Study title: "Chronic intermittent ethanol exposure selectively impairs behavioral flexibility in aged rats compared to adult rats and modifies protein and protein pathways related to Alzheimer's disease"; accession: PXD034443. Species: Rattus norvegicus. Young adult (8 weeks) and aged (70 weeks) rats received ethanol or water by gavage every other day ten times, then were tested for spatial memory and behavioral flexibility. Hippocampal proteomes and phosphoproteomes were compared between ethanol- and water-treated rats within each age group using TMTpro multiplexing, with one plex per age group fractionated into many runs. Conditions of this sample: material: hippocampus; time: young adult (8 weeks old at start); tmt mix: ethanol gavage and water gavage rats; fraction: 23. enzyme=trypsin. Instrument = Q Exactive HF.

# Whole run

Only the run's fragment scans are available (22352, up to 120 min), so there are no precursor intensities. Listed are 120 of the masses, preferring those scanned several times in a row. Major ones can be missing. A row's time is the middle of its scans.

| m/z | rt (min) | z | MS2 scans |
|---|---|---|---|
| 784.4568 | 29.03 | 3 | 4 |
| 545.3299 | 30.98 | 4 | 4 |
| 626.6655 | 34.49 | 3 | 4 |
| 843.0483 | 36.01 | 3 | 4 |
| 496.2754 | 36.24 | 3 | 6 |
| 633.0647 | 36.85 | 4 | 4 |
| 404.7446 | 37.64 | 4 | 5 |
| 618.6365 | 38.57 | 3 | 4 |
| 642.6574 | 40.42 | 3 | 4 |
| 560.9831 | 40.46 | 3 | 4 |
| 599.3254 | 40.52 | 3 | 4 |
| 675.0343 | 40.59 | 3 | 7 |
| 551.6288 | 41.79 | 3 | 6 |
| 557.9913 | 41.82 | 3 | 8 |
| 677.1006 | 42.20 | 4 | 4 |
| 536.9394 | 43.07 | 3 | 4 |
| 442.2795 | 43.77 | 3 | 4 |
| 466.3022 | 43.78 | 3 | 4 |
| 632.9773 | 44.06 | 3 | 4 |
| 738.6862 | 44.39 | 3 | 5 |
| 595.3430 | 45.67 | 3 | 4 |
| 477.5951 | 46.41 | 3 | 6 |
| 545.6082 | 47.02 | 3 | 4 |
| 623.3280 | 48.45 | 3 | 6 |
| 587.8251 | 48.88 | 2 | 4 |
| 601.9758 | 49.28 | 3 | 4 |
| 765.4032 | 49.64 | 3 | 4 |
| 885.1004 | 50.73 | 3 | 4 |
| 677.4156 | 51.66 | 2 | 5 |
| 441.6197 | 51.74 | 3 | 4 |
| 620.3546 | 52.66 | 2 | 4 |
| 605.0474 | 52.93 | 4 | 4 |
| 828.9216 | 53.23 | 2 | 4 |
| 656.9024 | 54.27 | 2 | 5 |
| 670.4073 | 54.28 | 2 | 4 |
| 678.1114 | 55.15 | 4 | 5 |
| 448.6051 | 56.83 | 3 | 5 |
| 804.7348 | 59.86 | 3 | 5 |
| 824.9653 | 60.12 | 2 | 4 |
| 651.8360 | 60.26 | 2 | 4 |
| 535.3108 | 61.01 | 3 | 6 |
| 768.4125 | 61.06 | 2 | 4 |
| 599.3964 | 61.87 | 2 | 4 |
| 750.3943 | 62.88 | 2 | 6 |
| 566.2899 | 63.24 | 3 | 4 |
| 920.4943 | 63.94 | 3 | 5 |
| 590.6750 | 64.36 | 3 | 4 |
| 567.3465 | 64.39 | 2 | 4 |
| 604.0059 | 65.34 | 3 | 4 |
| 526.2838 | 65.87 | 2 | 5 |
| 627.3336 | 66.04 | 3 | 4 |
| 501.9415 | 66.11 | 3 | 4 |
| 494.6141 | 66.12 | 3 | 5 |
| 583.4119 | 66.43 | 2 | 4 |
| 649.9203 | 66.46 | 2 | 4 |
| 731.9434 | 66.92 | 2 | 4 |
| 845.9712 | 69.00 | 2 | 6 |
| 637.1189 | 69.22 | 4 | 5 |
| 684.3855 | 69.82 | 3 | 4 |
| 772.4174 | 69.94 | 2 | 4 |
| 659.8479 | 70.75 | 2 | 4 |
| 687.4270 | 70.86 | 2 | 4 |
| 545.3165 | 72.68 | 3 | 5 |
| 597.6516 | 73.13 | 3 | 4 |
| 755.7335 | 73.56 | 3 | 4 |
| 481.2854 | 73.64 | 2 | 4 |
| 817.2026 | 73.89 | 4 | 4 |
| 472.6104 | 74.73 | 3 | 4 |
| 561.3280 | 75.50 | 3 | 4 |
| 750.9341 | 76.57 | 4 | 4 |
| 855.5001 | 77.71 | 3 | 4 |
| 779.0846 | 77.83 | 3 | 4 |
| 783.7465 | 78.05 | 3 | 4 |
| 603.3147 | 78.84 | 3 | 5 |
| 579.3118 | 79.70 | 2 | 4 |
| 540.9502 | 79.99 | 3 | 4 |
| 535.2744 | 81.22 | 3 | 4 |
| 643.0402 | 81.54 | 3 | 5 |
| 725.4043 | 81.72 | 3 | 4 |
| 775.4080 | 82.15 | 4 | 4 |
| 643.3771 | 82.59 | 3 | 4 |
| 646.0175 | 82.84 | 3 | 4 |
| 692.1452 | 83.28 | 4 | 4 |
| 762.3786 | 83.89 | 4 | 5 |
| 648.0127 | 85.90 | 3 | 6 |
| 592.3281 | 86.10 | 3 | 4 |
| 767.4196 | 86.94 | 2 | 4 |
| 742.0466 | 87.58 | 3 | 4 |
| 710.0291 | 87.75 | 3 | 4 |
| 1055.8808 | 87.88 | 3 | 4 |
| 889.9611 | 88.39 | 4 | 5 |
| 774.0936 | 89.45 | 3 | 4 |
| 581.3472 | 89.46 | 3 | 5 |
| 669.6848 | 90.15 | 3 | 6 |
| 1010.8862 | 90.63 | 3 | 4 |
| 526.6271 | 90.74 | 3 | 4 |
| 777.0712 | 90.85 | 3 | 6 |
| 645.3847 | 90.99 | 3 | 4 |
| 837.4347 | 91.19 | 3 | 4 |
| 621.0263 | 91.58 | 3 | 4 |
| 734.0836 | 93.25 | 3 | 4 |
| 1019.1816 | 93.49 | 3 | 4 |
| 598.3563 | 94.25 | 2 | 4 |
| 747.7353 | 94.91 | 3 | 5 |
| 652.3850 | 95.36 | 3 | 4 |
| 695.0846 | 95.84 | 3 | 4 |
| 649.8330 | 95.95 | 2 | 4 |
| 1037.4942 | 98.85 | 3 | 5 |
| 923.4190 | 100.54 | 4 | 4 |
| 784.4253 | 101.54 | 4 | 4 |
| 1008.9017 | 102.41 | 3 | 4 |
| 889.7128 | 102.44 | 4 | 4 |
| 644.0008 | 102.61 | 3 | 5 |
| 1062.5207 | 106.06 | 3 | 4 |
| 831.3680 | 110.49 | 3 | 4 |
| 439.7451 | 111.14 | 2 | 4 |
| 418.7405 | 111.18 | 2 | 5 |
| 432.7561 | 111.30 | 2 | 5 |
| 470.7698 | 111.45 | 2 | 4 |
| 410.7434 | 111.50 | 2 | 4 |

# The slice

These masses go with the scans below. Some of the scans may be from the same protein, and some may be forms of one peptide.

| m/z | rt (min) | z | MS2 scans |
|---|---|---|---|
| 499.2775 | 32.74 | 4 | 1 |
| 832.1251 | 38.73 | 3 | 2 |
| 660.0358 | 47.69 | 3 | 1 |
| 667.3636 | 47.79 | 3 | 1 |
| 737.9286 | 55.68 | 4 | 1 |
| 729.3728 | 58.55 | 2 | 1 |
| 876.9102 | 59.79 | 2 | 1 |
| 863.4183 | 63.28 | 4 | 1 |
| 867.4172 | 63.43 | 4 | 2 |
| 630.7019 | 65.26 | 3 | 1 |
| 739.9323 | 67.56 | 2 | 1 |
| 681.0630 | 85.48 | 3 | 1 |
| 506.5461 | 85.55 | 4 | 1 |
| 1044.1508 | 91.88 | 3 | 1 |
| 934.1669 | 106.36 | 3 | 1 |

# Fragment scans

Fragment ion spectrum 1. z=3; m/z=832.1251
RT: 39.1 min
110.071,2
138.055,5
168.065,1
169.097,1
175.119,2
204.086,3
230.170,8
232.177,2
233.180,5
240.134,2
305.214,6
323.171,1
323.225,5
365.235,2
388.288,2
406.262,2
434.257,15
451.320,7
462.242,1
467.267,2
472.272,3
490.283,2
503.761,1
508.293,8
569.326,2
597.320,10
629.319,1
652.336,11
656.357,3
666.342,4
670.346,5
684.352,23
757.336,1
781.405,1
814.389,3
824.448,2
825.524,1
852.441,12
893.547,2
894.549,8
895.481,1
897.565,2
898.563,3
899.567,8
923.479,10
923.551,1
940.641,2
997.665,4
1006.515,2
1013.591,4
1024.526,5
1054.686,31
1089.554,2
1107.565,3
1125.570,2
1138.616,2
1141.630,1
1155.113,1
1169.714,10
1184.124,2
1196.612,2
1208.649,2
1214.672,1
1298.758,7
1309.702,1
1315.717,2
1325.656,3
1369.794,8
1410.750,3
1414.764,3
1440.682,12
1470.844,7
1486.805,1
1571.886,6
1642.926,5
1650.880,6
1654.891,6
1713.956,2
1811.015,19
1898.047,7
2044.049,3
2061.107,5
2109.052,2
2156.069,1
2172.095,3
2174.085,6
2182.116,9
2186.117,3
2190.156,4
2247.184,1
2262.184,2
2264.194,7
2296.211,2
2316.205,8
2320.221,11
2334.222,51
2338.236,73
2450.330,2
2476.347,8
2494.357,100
Top hit: [TMTpro]-EYSPAATTAEN[Deamidated]GGGK[TMTpro]K[TMTpro] (confidence 0.99)
Protein: Sodium/potassium-transporting ATPase subunit alpha-2 (Atp1a2, P06686)
Marked peaks: y1 451.32 | y3 940.64 | y4 997.67 | y5 1054.69 | y6 1169.71 | y7 1298.76 | y8 1369.79 | y9 1470.84 | y10 1571.89 | y11 1642.93 | y12 1713.96 | y13 1811.02 | y14 1898.05 | y15 2061.11 | b1 434.26 | b2 597.32 | b3 684.35 | b4 781.41 | b5 852.44 | b6 923.48 | b7 1024.53 | b8 1125.57 | b9 1196.61 | b10 1325.66 | b11 1440.68 | b15 2044.05 | b3-H2O 666.34 | b7-H2O 1006.52 | b8-H2O 1107.57 | a1 406.26 | a2 569.33 | a3 656.36 | a5 824.45 | a6 895.48 | parent 2494.36 | internal PAA 240.13 | whole tag 305.21

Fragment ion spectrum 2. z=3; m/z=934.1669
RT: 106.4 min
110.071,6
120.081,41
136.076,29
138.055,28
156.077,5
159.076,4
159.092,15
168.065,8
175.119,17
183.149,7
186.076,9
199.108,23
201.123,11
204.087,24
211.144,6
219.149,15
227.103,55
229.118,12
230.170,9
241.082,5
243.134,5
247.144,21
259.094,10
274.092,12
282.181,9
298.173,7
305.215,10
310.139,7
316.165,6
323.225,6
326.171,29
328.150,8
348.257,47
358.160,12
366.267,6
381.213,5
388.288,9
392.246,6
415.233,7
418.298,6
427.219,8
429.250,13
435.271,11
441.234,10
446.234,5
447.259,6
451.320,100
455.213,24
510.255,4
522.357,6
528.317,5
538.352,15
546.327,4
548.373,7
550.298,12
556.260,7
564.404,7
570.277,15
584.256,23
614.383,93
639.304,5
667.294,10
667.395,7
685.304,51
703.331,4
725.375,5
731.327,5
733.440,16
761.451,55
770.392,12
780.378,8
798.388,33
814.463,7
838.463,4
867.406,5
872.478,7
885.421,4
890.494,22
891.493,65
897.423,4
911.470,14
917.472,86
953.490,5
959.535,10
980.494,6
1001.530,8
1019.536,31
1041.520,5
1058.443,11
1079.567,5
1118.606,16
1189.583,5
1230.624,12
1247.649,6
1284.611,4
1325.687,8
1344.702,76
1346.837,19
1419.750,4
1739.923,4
Top hit: VFVSLPTELEDLIPEVEEFYK[TMTpro] (confidence 0.99)
Protein: Cullin-5 (Cul5, Q9JJ31)
Marked peaks: y1 451.32 | y2 614.38 | y3 761.45 | y4 890.49 | y5 1019.54 | y6 1118.61 | y7 1247.65 | y8 1344.70 | y15 2+ 1079.57 | b2 247.14 | b5 546.33 | b11 1230.62 | y4-H2O 872.48 | y5-H2O 1001.53 | b4-H2O 415.23 | b5-H2O 528.32 | b12-H2O 1325.69 | a2 219.15 | internal SLP 298.17 | internal PTE-H2O 310.14 | internal PEV 326.17 | internal PTE 328.15 | internal LED 358.16 | internal LPTE 441.23 | internal FVSL 447.26 | internal PEVE 455.21 | internal PTELE 570.28 | internal PEVEE 584.26 | internal PTELED 685.30 | internal PEVEEF 731.33 | imm(F) 120.08 | imm(Y) 136.08 | whole tag 305.22

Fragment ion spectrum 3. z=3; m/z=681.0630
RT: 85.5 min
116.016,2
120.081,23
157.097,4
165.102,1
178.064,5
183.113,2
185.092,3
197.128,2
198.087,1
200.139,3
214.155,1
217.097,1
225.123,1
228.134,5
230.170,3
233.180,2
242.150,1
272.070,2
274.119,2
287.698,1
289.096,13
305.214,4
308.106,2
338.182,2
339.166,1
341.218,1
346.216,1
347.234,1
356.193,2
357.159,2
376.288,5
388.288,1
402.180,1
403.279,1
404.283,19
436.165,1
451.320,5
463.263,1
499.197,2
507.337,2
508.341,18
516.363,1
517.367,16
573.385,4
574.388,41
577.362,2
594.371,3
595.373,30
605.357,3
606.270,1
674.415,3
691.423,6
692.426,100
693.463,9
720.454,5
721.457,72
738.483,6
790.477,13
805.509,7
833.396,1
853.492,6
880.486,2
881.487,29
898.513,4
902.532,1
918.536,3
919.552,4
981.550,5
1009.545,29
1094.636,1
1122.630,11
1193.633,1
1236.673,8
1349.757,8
Top hit: [TMTpro]-VLGFC[Carbamidomethyl]QLNLPSGK[TMTpro] (confidence 0.99)
Protein: Sodium/potassium-transporting ATPase subunit alpha-2 (Atp1a2, P06686)
Marked peaks: y1 451.32 | y2 508.34 | y3 595.37 | y4 692.43 | y5 805.51 | y6 919.55 | b1 404.28 | b2 517.37 | b3 574.39 | b4 721.46 | b5 881.49 | b6 1009.55 | b7 1122.63 | b8 1236.67 | b9 1349.76 | y3-H2O 577.36 | y4-H2O 674.42 | y6-NH3 902.53 | a1 376.29 | a4 693.46 | a5 853.49 | a6 981.55 | a7 1094.64 | internal PS-CO 157.10 | internal PS 185.09 | internal LN-CO 200.14 | internal QL-CO 214.16 | internal LN 228.13 | internal QL 242.15 | internal C[Carbamidomethyl]Q 289.10 | internal FC[Carbamidomethyl] 308.11 | internal LNL 341.22 | internal QLN 356.19 | internal C[Carbamidomethyl]QL 402.18 | internal FC[Carbamidomethyl]Q 436.17 | imm(F) 120.08 | whole tag 305.21

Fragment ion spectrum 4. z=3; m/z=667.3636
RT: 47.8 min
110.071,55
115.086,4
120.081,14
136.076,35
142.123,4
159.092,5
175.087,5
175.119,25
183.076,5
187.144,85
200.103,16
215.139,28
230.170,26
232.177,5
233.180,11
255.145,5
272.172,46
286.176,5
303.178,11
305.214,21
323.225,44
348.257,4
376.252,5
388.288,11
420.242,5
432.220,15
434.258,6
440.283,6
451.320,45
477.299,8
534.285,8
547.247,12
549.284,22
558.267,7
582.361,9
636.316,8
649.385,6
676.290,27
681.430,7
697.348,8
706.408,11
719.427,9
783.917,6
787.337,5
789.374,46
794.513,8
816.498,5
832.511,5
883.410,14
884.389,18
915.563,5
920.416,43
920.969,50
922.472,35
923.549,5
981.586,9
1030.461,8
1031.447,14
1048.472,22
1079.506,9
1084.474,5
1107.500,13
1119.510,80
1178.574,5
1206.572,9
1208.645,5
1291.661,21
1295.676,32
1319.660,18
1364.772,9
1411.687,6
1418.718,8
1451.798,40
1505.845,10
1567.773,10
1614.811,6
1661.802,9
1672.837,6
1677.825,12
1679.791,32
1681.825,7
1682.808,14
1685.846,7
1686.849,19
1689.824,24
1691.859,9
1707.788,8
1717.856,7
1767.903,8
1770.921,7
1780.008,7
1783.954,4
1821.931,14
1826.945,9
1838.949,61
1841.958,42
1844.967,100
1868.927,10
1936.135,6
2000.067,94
Top hit: unknown

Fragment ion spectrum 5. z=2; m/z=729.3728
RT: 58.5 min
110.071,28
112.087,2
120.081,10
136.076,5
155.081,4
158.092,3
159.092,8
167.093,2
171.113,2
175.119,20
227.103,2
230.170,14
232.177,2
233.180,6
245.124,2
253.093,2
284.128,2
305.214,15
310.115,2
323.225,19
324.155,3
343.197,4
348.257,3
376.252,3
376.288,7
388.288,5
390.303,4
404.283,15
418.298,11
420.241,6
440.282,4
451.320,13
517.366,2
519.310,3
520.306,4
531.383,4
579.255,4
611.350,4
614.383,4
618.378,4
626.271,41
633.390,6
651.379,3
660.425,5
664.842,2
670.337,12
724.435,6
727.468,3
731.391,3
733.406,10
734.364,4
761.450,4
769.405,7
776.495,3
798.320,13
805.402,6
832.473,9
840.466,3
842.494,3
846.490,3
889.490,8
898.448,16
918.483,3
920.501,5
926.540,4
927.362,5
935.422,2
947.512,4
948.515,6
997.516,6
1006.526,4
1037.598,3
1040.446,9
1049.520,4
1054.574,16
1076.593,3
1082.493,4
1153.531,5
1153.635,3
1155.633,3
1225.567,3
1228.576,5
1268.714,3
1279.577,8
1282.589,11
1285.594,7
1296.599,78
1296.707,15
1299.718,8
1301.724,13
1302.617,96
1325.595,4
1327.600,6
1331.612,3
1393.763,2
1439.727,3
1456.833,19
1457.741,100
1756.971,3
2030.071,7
Top hit: [TMTpro]-LLEGDGC[Carbamidomethyl]FSR (confidence 0.99)
Protein: FAST kinase domain-containing protein 2, mitochondrial (Fastkd2, Q5M7V7)
Marked peaks: y1 175.12 | y5 626.27 | y7 798.32 | y8 927.36 | y9 1040.45 | b1 418.30 | b2 531.38 | b3 660.43 | b5 832.47 | b6 889.49 | b7 1049.52 | y1-NH3 158.09 | y2-NH3 245.12 | a1 390.30 | parent 1457.74 | imm(R-NH3) 112.09 | imm(F) 120.08 | whole tag 305.21
Likely interfering peptide: [TMTpro]-VPDDIYK[TMTpro] (2+, m/z 729.43): y1 451.32 | y2 614.38 | y3 727.47 | b4 731.39 | y4 842.49 | y6 1054.57

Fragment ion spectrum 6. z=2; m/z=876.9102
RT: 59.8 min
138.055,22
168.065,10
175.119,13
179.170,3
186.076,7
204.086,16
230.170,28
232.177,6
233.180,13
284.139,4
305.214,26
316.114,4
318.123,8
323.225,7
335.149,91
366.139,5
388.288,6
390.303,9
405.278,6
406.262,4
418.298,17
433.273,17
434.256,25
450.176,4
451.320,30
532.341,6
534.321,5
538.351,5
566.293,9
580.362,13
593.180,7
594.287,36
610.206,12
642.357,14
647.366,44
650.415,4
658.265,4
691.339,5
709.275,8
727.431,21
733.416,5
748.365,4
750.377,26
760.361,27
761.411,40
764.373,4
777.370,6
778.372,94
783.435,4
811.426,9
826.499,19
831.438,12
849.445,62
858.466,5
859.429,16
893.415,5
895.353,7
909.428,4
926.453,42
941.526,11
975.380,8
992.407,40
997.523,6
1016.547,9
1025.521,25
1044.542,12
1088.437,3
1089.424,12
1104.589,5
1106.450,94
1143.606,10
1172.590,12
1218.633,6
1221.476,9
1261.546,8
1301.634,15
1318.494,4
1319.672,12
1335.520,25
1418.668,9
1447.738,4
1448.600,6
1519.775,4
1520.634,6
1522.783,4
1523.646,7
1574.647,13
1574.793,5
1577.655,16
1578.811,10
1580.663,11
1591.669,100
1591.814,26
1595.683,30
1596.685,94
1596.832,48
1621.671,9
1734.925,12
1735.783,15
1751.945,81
Top hit: [TMTpro]-LNDNPWVC[Carbamidomethyl]DC[Carbamidomethyl]R (confidence 0.99)
Protein: Reticulon-4 receptor (Rtn4r, Q99M75)
Marked peaks: y1 175.12 | y2 335.15 | y3 450.18 | y4 610.21 | y5 709.28 | y6 895.35 | y7 992.41 | y8 1106.45 | y9 1221.48 | y10 1335.52 | b1 418.30 | b2 532.34 | b3 647.37 | b4 761.41 | b5 858.47 | b6 1044.54 | b7 1143.61 | b9 1418.67 | y2-NH3 318.12 | y4-NH3 593.18 | y7-NH3 975.38 | y8-H2O 1088.44 | y8-NH3 1089.42 | y10-NH3 1318.49 | a1 390.30 | a4 733.42 | a6 1016.55 | internal PWVC[Carbamidomethyl]D 658.27 | whole tag 305.21
Likely interfering peptide: [TMTpro]-QTNYDVFEK[TMTpro] (2+, m/z 876.48): y1 451.32 | b2 534.32 | y2 580.36 | y3 727.43 | b4 811.43 | y4 826.50 | b5 926.45 | y5 941.53 | b6 1025.52 | y6 1104.59 | b7 1172.59 | y7 1218.63 | b8 1301.63 | y8 1319.67

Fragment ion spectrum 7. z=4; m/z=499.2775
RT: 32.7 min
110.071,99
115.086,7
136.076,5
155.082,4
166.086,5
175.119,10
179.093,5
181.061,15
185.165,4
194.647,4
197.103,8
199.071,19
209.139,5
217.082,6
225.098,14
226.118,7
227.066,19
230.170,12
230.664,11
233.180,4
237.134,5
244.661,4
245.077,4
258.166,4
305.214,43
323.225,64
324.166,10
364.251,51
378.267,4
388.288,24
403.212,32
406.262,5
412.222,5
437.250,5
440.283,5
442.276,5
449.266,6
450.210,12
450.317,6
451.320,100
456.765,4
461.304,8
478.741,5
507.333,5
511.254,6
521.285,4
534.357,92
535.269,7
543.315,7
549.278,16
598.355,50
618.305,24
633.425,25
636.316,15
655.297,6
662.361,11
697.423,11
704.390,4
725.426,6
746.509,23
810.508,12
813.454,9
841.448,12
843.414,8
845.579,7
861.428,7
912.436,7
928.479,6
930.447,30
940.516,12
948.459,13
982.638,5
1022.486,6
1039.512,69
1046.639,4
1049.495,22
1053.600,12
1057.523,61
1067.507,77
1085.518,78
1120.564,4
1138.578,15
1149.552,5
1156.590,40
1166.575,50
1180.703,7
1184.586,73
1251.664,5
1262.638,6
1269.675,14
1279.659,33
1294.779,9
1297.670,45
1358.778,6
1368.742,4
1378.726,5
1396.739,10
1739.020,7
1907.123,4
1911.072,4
Top hit: [TMTpro]-EDSPQSHVLVM[Oxidation]K[TMTpro] (confidence 0.99)
Protein: Sodium/potassium-transporting ATPase subunit alpha-2 (Atp1a2, P06686)
Marked peaks: y1 451.32 | y2 598.36 | y3 697.42 | y4 810.51 | y6 1046.64 | y9 1358.78 | b2 549.28 | b3 636.32 | b5 861.43 | b6 948.46 | b7 1085.52 | b8 1184.59 | b9 1297.67 | b10 1396.74 | y2-CH4SO 534.36 | y3-CH4SO 633.43 | y4-CH4SO 746.51 | y5-CH4SO 845.58 | y6-CH4SO 982.64 | y9-CH4SO 1294.78 | b3-H2O 618.31 | b5-H2O 843.41 | b6-H2O 930.45 | b7-H2O 1067.51 | b8-H2O 1166.58 | b9-H2O 1279.66 | b10-H2O 1378.73 | a1 406.26 | a2 521.29 | a7 1057.52 | a8 1156.59 | a9 1269.68 | a10 1368.74 | internal SH-CO 197.10 | internal HV-CO 209.14 | internal SH 225.10 | internal PQ 226.12 | internal HV 237.13 | internal SHV 324.17 | internal SHVL 437.25 | internal PQSH 450.21 | internal PQSHVL 662.36 | imm(H) 110.07 | whole tag 305.21

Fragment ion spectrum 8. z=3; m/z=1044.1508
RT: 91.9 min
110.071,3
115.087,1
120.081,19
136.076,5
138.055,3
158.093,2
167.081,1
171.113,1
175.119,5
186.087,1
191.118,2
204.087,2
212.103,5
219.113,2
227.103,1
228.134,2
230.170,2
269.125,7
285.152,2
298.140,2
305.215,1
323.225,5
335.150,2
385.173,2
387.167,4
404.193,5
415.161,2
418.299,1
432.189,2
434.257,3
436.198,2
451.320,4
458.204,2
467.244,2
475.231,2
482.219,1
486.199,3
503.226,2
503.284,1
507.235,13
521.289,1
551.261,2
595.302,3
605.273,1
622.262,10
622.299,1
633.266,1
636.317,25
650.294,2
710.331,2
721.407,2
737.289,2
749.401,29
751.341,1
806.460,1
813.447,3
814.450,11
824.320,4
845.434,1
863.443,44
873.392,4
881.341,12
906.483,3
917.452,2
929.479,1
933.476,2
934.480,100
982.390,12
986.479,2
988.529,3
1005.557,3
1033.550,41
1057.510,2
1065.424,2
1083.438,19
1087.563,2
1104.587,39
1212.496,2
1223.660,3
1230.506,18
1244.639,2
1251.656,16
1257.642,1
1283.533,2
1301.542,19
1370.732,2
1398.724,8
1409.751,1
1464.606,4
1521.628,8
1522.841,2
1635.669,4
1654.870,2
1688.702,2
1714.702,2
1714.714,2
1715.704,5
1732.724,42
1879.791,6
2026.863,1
Top hit: [TMTpro]-ESDINAVAFFPNGYAFTTGSDDATC[Carbamidomethyl]R (confidence 0.99)
Protein: Guanine nucleotide-binding protein G(I)/G(S)/G(T) subunit beta-2 (Gnb2, P54313)
Marked peaks: y1 175.12 | y2 335.15 | y3 436.20 | y4 507.24 | y5 622.26 | y6 737.29 | y7 824.32 | y8 881.34 | y9 982.39 | y10 1083.44 | y11 1230.51 | y12 1301.54 | y13 1464.61 | y14 1521.63 | y15 1635.67 | y16 1732.72 | y17 1879.79 | y18 2026.86 | b1 434.26 | b2 521.29 | b3 636.32 | b4 749.40 | b5 863.44 | b6 934.48 | b7 1033.55 | b8 1104.59 | b9 1251.66 | b10 1398.72 | y1-NH3 158.09 | y10-H2O 1065.42 | y11-H2O 1212.50 | y12-H2O 1283.53 | y16-H2O 1714.71 | y16-NH3 1715.70 | b2-H2O 503.28 | b5-H2O 845.43 | b6-NH3 917.45 | b8-NH3 1087.56 | a4 721.41 | a6 906.48 | a7 1005.56 | a9 1223.66 | a10 1370.73 | internal AV 171.11 | internal NA 186.09 | internal AF-CO 191.12 | internal PN 212.10 | internal AF 219.11 | internal IN 228.13 | internal PNG 269.13 | internal PNGY 432.19 | internal PNGYA 503.23 | internal PNGYAF 650.29 | imm(F) 120.08 | imm(Y) 136.08 | whole tag 305.22

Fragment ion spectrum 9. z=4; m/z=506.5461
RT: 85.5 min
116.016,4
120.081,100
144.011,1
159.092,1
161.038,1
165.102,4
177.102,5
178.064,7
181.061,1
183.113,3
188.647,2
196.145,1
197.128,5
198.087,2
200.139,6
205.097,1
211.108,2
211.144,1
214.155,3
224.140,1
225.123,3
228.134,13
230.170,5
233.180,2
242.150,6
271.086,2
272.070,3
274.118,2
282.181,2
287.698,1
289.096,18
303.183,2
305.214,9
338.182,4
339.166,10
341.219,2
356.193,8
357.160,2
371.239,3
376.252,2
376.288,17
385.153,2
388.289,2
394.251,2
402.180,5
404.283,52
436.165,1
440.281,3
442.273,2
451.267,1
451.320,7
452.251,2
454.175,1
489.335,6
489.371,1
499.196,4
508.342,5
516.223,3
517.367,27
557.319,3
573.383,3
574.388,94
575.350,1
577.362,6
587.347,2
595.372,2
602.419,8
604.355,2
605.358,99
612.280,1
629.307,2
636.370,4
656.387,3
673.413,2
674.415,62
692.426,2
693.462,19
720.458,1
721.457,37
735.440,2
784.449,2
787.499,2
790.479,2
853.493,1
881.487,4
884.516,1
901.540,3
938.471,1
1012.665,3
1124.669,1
Top hit: no confident match

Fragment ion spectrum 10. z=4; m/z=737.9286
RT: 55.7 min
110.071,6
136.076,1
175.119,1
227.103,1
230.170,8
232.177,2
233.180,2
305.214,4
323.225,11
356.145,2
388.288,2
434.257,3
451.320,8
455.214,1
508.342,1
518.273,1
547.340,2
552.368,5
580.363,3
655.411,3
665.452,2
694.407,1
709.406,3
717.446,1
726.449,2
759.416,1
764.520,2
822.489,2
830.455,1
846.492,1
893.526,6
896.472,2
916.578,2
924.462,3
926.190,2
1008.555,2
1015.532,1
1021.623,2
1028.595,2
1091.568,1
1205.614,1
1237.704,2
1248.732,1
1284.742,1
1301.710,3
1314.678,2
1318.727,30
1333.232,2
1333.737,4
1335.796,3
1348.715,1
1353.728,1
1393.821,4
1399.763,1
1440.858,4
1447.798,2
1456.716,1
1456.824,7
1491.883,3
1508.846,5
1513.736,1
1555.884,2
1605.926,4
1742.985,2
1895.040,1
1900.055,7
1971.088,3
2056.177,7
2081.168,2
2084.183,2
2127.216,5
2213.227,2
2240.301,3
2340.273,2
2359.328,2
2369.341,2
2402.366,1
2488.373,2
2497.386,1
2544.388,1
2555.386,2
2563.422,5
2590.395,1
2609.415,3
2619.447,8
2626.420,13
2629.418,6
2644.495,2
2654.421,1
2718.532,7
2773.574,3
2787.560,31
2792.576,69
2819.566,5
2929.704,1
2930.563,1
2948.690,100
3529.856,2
Top hit: [TMTpro]-ELGLEK[TMTpro]DDK[TMTpro]DAIEEK[TMTpro] (confidence 0.90)
Protein: Lon protease homolog, mitochondrial (Lonp1, Q924S5)
Marked peaks: y1 451.32 | y2 580.36 | y3 709.41 | y4 822.49 | y5 893.53 | y6 1008.56 | y7 1440.86 | y8 1555.88 | y13 2402.37 | b1 434.26 | b2 547.34 | b4 717.45 | b5 846.49 | b7 1393.82 | b8 1508.85 | b10 2056.18 | b10 2+ 1028.60 | b11 2127.22 | b12 2240.30 | b13 2369.34 | parent 2948.69 | whole tag 305.21

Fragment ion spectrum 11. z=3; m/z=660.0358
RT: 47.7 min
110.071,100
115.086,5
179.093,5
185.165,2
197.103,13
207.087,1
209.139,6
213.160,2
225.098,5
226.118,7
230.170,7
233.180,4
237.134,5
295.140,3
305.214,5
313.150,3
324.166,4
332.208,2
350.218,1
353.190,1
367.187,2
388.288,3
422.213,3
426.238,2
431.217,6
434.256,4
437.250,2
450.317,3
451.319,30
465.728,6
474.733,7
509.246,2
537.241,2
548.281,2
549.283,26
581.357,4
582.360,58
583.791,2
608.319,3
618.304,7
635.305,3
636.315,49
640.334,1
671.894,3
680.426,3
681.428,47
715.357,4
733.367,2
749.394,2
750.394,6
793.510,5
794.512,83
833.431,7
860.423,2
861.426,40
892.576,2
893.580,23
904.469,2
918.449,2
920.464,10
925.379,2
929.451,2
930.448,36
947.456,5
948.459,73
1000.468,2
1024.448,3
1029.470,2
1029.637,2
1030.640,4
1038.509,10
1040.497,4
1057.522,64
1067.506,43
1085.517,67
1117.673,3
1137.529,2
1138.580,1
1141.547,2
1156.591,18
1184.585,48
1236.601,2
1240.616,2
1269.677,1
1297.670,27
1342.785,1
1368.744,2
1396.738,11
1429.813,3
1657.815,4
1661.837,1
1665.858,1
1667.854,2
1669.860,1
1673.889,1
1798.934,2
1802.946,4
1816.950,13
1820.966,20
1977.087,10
Against scan 7, the neutral mass is about 16.00 Da lighter. The peaks in common include scan 7's b3, b5, b6, b7, b8, b9, b10 and y1. Moved by the same mass: scan 7's y2 to 582.36, y3 to 681.43, y4 to 794.51, y6 to 1030.64, y9 to 1342.79.
Top hit: [TMTpro]-EDSPQSHVLVMK[TMTpro] (confidence 0.99)
Protein: Sodium/potassium-transporting ATPase subunit alpha-2 (Atp1a2, P06686)
Marked peaks: y1 451.32 | y2 582.36 | y3 681.43 | y4 794.51 | y5 893.58 | y6 1030.64 | y7 1117.67 | y9 1342.79 | y9 2+ 671.89 | y10 1429.81 | b1 434.26 | b2 549.28 | b3 636.32 | b4 733.37 | b5 861.43 | b6 948.46 | b7 1085.52 | b8 1184.59 | b9 1297.67 | b10 1396.74 | b3-H2O 618.30 | b4-H2O 715.36 | b6-H2O 930.45 | b7-H2O 1067.51 | b8-H2O 2+ 583.79 | b9-H2O 2+ 640.33 | a3 608.32 | a5 833.43 | a6 920.46 | a7 1057.52 | a8 1156.59 | a9 1269.68 | a10 1368.74 | internal VL-CO 185.17 | internal SH-CO 197.10 | internal SH-H2O 207.09 | internal HV-CO 209.14 | internal VL 213.16 | internal SH 225.10 | internal PQ 226.12 | internal HV 237.13 | internal SPQ-H2O 295.14 | internal SPQ 313.15 | internal SHV 324.17 | internal HVL 350.22 | internal SHVL 437.25 | imm(H) 110.07 | whole tag 305.21

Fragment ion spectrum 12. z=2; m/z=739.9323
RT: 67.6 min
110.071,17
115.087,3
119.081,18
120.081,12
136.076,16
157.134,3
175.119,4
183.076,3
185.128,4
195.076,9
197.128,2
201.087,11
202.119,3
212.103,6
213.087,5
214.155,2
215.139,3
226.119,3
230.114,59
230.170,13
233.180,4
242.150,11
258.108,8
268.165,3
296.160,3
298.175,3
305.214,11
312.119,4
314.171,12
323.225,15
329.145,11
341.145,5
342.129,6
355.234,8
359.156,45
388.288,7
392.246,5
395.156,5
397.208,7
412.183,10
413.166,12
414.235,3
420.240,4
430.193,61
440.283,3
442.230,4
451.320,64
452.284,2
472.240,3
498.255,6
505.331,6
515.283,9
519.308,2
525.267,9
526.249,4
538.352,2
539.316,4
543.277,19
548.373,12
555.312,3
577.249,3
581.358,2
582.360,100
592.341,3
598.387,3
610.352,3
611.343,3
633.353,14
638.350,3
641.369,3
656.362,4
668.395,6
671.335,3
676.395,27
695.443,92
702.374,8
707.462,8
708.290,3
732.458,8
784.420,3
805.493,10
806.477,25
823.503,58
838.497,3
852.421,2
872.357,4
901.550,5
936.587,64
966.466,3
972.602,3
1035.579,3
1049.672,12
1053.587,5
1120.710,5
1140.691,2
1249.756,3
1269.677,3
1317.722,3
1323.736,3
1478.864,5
Top hit: TQEAIIQIMK[TMTpro] (confidence 0.99)
Protein: Cullin-5 (Cul5, Q9JJ31)
Marked peaks: y1 451.32 | y2 582.36 | y3 695.44 | y4 823.50 | y5 936.59 | y6 1049.67 | y7 1120.71 | y8 1249.76 | b2 230.11 | b3 359.16 | b4 430.19 | b5 543.28 | b6 656.36 | b7 784.42 | y4-H2O 805.49 | y4-NH3 806.48 | b2-H2O 212.10 | b2-NH3 213.09 | b3-H2O 341.15 | b3-NH3 342.13 | b4-H2O 412.18 | b4-NH3 413.17 | b5-H2O 525.27 | b5-NH3 526.25 | b6-H2O 638.35 | a2 202.12 | a5 515.28 | parent 1478.86 | internal AI-CO 157.13 | internal EA-H2O 183.08 | internal AI 185.13 | internal EA 201.09 | internal IQ-CO 214.16 | internal IQ 242.15 | internal QE 258.11 | internal EAI-H2O 296.16 | internal EAI 314.17 | internal QEA 329.15 | internal IIQ 355.23 | internal QEAI 442.23 | whole tag 305.21

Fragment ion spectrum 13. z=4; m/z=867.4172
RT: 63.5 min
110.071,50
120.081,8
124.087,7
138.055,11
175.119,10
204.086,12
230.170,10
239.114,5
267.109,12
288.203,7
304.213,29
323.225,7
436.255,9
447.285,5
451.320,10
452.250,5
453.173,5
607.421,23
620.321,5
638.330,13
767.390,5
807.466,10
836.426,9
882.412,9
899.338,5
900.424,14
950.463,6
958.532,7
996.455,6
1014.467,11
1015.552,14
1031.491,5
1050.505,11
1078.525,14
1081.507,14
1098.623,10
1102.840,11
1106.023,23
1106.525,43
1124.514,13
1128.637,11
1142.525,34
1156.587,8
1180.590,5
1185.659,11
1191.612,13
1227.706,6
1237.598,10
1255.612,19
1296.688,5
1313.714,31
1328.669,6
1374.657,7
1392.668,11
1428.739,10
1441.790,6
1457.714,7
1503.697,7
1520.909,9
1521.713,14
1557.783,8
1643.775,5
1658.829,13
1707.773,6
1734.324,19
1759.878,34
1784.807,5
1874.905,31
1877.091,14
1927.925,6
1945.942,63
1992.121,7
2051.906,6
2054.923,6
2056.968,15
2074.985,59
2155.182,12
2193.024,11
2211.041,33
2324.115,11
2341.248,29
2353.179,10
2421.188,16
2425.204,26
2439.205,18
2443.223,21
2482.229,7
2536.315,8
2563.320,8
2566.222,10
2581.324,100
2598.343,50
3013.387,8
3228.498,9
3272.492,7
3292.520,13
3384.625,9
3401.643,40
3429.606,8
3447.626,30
Top hit: [TMTpro]-M[Oxidation]WFDNQIHEADTTEDQSGATFDK[TMTpro]R (confidence 0.90); alternatively [TMTpro]-MW[Oxidation]FDNQIHEADTTEDQSGATFDK[TMTpro]R (confidence 0.10)
Too few site-determining ions to place the modification firmly.
Protein: Sodium/potassium-transporting ATPase subunit alpha-2 (Atp1a2, P06686)
Marked peaks for the leading candidate: y1 175.12 | y2 607.42 | y2 2+ 304.21 | y7 1098.62 | y8 1185.66 | y9 1313.71 | y10 1428.74 | y11 1557.78 | y12 1658.83 | y13 1759.88 | y14 1874.91 | y15 1945.94 | y16 2074.99 | y17 2+ 1106.53 | b1 452.25 | b2 638.33 | b4 900.42 | b5 1014.47 | b6 1142.53 | b7 1255.61 | b8 1392.67 | b9 1521.71 | b11 1707.77 | b23 3292.52 | y9-NH3 1296.69 | y15-H2O 1927.93 | y16-H2O 2056.97 | b2-H2O 620.32 | b3-H2O 767.39 | b4-CH4SO 836.43 | b4-H2O 882.41 | b5-CH4SO 950.46 | b5-H2O 996.46 | b6-CH4SO 1078.53 | b6-H2O 1124.51 | b7-CH4SO 1191.61 | b7-H2O 1237.60 | b8-CH4SO 1328.67 | b8-H2O 1374.66 | b9-CH4SO 1457.71 | b9-H2O 1503.70 | b11-CH4SO 1643.78 | internal HE-CO 239.11 | internal HE 267.11 | internal HEAD 453.17 | imm(H) 110.07 | imm(F) 120.08

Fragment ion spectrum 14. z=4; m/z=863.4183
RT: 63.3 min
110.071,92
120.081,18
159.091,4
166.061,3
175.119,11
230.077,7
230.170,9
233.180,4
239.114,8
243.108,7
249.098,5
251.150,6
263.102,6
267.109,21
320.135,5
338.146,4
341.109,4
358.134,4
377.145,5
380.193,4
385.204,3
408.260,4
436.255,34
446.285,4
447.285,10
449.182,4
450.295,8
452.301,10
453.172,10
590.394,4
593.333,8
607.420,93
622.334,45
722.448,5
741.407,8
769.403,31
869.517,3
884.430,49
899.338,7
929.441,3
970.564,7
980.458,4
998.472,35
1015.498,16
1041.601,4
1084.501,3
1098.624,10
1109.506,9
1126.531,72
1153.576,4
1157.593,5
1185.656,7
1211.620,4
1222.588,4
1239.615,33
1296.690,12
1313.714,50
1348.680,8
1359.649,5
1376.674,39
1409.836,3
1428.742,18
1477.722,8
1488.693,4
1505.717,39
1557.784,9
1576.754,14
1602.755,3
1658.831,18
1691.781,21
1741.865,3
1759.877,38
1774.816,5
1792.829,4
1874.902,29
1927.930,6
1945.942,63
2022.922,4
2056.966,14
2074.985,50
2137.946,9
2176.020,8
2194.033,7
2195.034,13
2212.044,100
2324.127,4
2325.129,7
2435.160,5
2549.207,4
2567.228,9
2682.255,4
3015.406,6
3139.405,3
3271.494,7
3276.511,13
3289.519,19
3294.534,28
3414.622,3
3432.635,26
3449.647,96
Compared with scan 13, the neutral mass is about 16.00 Da lighter. The peaks in common include scan 13's y9, y10, y11, y12, y13, y14, y15 and y16. Shifted by that mass: scan 13's b1 to 436.26, b2 to 622.33, b4 to 884.43, b5 to 998.47, b6 to 1126.53.
Top hit: [TMTpro]-MWFDNQIHEADTTEDQSGATFDK[TMTpro]R (confidence 0.99)
Protein: Sodium/potassium-transporting ATPase subunit alpha-2 (Atp1a2, P06686)
Marked peaks: y1 175.12 | y2 607.42 | y3 722.45 | y4 869.52 | y5 970.56 | y6 1041.60 | y7 1098.62 | y8 1185.66 | y8 2+ 593.33 | y9 1313.71 | y10 1428.74 | y11 1557.78 | y12 1658.83 | y13 1759.88 | y14 1874.90 | y15 1945.94 | y16 2074.99 | y17 2212.04 | y18 2325.13 | y20 2567.23 | y21 2682.26 | y23 3015.41 | b1 436.26 | b2 622.33 | b3 769.40 | b4 884.43 | b5 998.47 | b6 1126.53 | b7 1239.62 | b8 1376.67 | b9 1505.72 | b10 1576.75 | b11 1691.78 | b12 1792.83 | b14 2022.92 | b15 2137.95 | y2-NH3 590.39 | y9-NH3 1296.69 | y13-H2O 1741.87 | y14-NH3 2+ 929.44 | y15-H2O 1927.93 | y16-H2O 2056.97 | y17-H2O 2194.03 | y17-NH3 2195.03 | y19-H2O 2435.16 | y20-H2O 2549.21 | b5-H2O 980.46 | b6-NH3 1109.51 | b7-NH3 1222.59 | b8-NH3 1359.65 | b9-NH3 1488.69 | b12-H2O 1774.82 | a1 408.26 | a3 741.41 | a7 1211.62 | a8 1348.68 | a9 1477.72 | internal DN 230.08 | internal HE-CO 239.11 | internal NQ 243.11 | internal HE-H2O 249.10 | internal IH 251.15 | internal FD 263.10 | internal HE 267.11 | internal HEA-H2O 320.14 | internal HEA 338.15 | internal DNQ 358.13 | internal FDN 377.15 | internal IHE 380.19 | internal WFD 449.18 | internal HEAD 453.17 | imm(H) 110.07 | imm(F) 120.08 | imm(W) 159.09

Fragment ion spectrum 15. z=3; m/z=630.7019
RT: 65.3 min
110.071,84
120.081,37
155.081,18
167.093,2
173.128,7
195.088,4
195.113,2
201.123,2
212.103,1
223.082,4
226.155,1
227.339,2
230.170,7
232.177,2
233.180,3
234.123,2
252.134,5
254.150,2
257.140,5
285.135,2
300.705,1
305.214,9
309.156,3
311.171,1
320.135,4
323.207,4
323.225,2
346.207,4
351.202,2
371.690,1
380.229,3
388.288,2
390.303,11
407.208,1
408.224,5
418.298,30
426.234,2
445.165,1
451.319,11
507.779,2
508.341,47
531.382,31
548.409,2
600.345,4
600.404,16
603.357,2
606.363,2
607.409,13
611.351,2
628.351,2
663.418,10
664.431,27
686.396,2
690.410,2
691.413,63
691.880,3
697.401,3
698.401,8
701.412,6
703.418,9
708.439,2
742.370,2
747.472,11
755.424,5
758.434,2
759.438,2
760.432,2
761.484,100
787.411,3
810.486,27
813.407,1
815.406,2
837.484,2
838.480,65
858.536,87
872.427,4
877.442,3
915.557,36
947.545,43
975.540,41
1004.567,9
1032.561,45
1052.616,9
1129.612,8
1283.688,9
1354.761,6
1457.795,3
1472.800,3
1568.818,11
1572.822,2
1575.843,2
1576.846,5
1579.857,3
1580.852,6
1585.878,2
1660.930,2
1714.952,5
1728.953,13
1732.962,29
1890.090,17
Top hit: [TMTpro]-ILC[Carbamidomethyl]FHGPPGVGK[TMTpro] (confidence 0.99)
Protein: Lon protease homolog, mitochondrial (Lonp1, Q924S5)
Marked peaks: y1 451.32 | y2 508.34 | y3 607.41 | y4 664.43 | y5 761.48 | y6 858.54 | y7 915.56 | y8 1052.62 | y9 2+ 600.35 | y11 1472.80 | b1 418.30 | b2 531.38 | b3 691.41 | b4 838.48 | b5 975.54 | b6 1032.56 | b7 1129.61 | b9 1283.69 | b10 2+ 691.88 | b6-H2O 2+ 507.78 | a1 390.30 | a3 663.42 | a4 810.49 | a5 947.55 | a6 1004.57 | parent 1890.09 | internal GP 155.08 | internal HG-CO 167.09 | internal HG 195.09 | internal PP 195.11 | internal GPP 252.13 | internal PGV 254.15 | internal FH-CO 257.14 | internal FH 285.14 | internal GPPG 309.16 | internal PGVG 311.17 | internal PPGV 351.20 | internal PPGVG 408.22 | internal C[Carbamidomethyl]FH 445.17 | imm(H) 110.07 | imm(F) 120.08 | whole tag 305.21

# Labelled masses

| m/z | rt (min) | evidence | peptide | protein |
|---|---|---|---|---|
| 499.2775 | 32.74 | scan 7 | [TMTpro]-EDSPQSHVLVM[Oxidation]K[TMTpro] | Atp1a2 |
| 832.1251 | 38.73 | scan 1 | [TMTpro]-EYSPAATTAEN[Deamidated]GGGK[TMTpro]K[TMTpro] | Atp1a2 |
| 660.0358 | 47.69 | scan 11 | [TMTpro]-EDSPQSHVLVMK[TMTpro] | Atp1a2 |
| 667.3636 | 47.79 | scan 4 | not assigned | - |
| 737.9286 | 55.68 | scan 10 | [TMTpro]-ELGLEK[TMTpro]DDK[TMTpro]DAIEEK[TMTpro] | Lonp1 |
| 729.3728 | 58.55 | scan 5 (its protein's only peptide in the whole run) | [TMTpro]-LLEGDGC[Carbamidomethyl]FSR | Fastkd2 (rests on one peptide) |
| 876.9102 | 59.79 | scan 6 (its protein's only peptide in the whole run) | [TMTpro]-LNDNPWVC[Carbamidomethyl]DC[Carbamidomethyl]R | Rtn4r (rests on one peptide) |
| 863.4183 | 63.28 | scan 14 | [TMTpro]-MWFDNQIHEADTTEDQSGATFDK[TMTpro]R | Atp1a2 |
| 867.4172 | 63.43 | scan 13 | [TMTpro]-M[Oxidation]WFDNQIHEADTTEDQSGATFDK[TMTpro]R (site uncertain) | Atp1a2 |
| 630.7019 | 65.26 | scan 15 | [TMTpro]-ILC[Carbamidomethyl]FHGPPGVGK[TMTpro] | Lonp1 |
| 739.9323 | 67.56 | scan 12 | TQEAIIQIMK[TMTpro] | Cul5 |
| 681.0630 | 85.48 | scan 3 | [TMTpro]-VLGFC[Carbamidomethyl]QLNLPSGK[TMTpro] | Atp1a2 |
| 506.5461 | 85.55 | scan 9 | not assigned | - |
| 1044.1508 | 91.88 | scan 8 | [TMTpro]-ESDINAVAFFPNGYAFTTGSDDATC[Carbamidomethyl]R | Gnb2 |
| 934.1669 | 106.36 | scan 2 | VFVSLPTELEDLIPEVEEFYK[TMTpro] | Cul5 |

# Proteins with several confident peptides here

- Scans 1, 3, 7, 11, 13 and 14: 4 peptides of Sodium/potassium-transporting ATPase subunit alpha-2 (Atp1a2, P06686). These scans cover residues 8-23, 389-412, 494-505 and 549-561 of its 1020 residues.
- Scans 2 and 12: 2 peptides of Cullin-5 (Cul5, Q9JJ31). These scans cover residues 543-563 and 715-724 of its 780 residues.
- Scans 10 and 15: 2 peptides of Lon protease homolog, mitochondrial (Lonp1, Q924S5). These scans cover residues 396-410 and 508-519 of its 950 residues.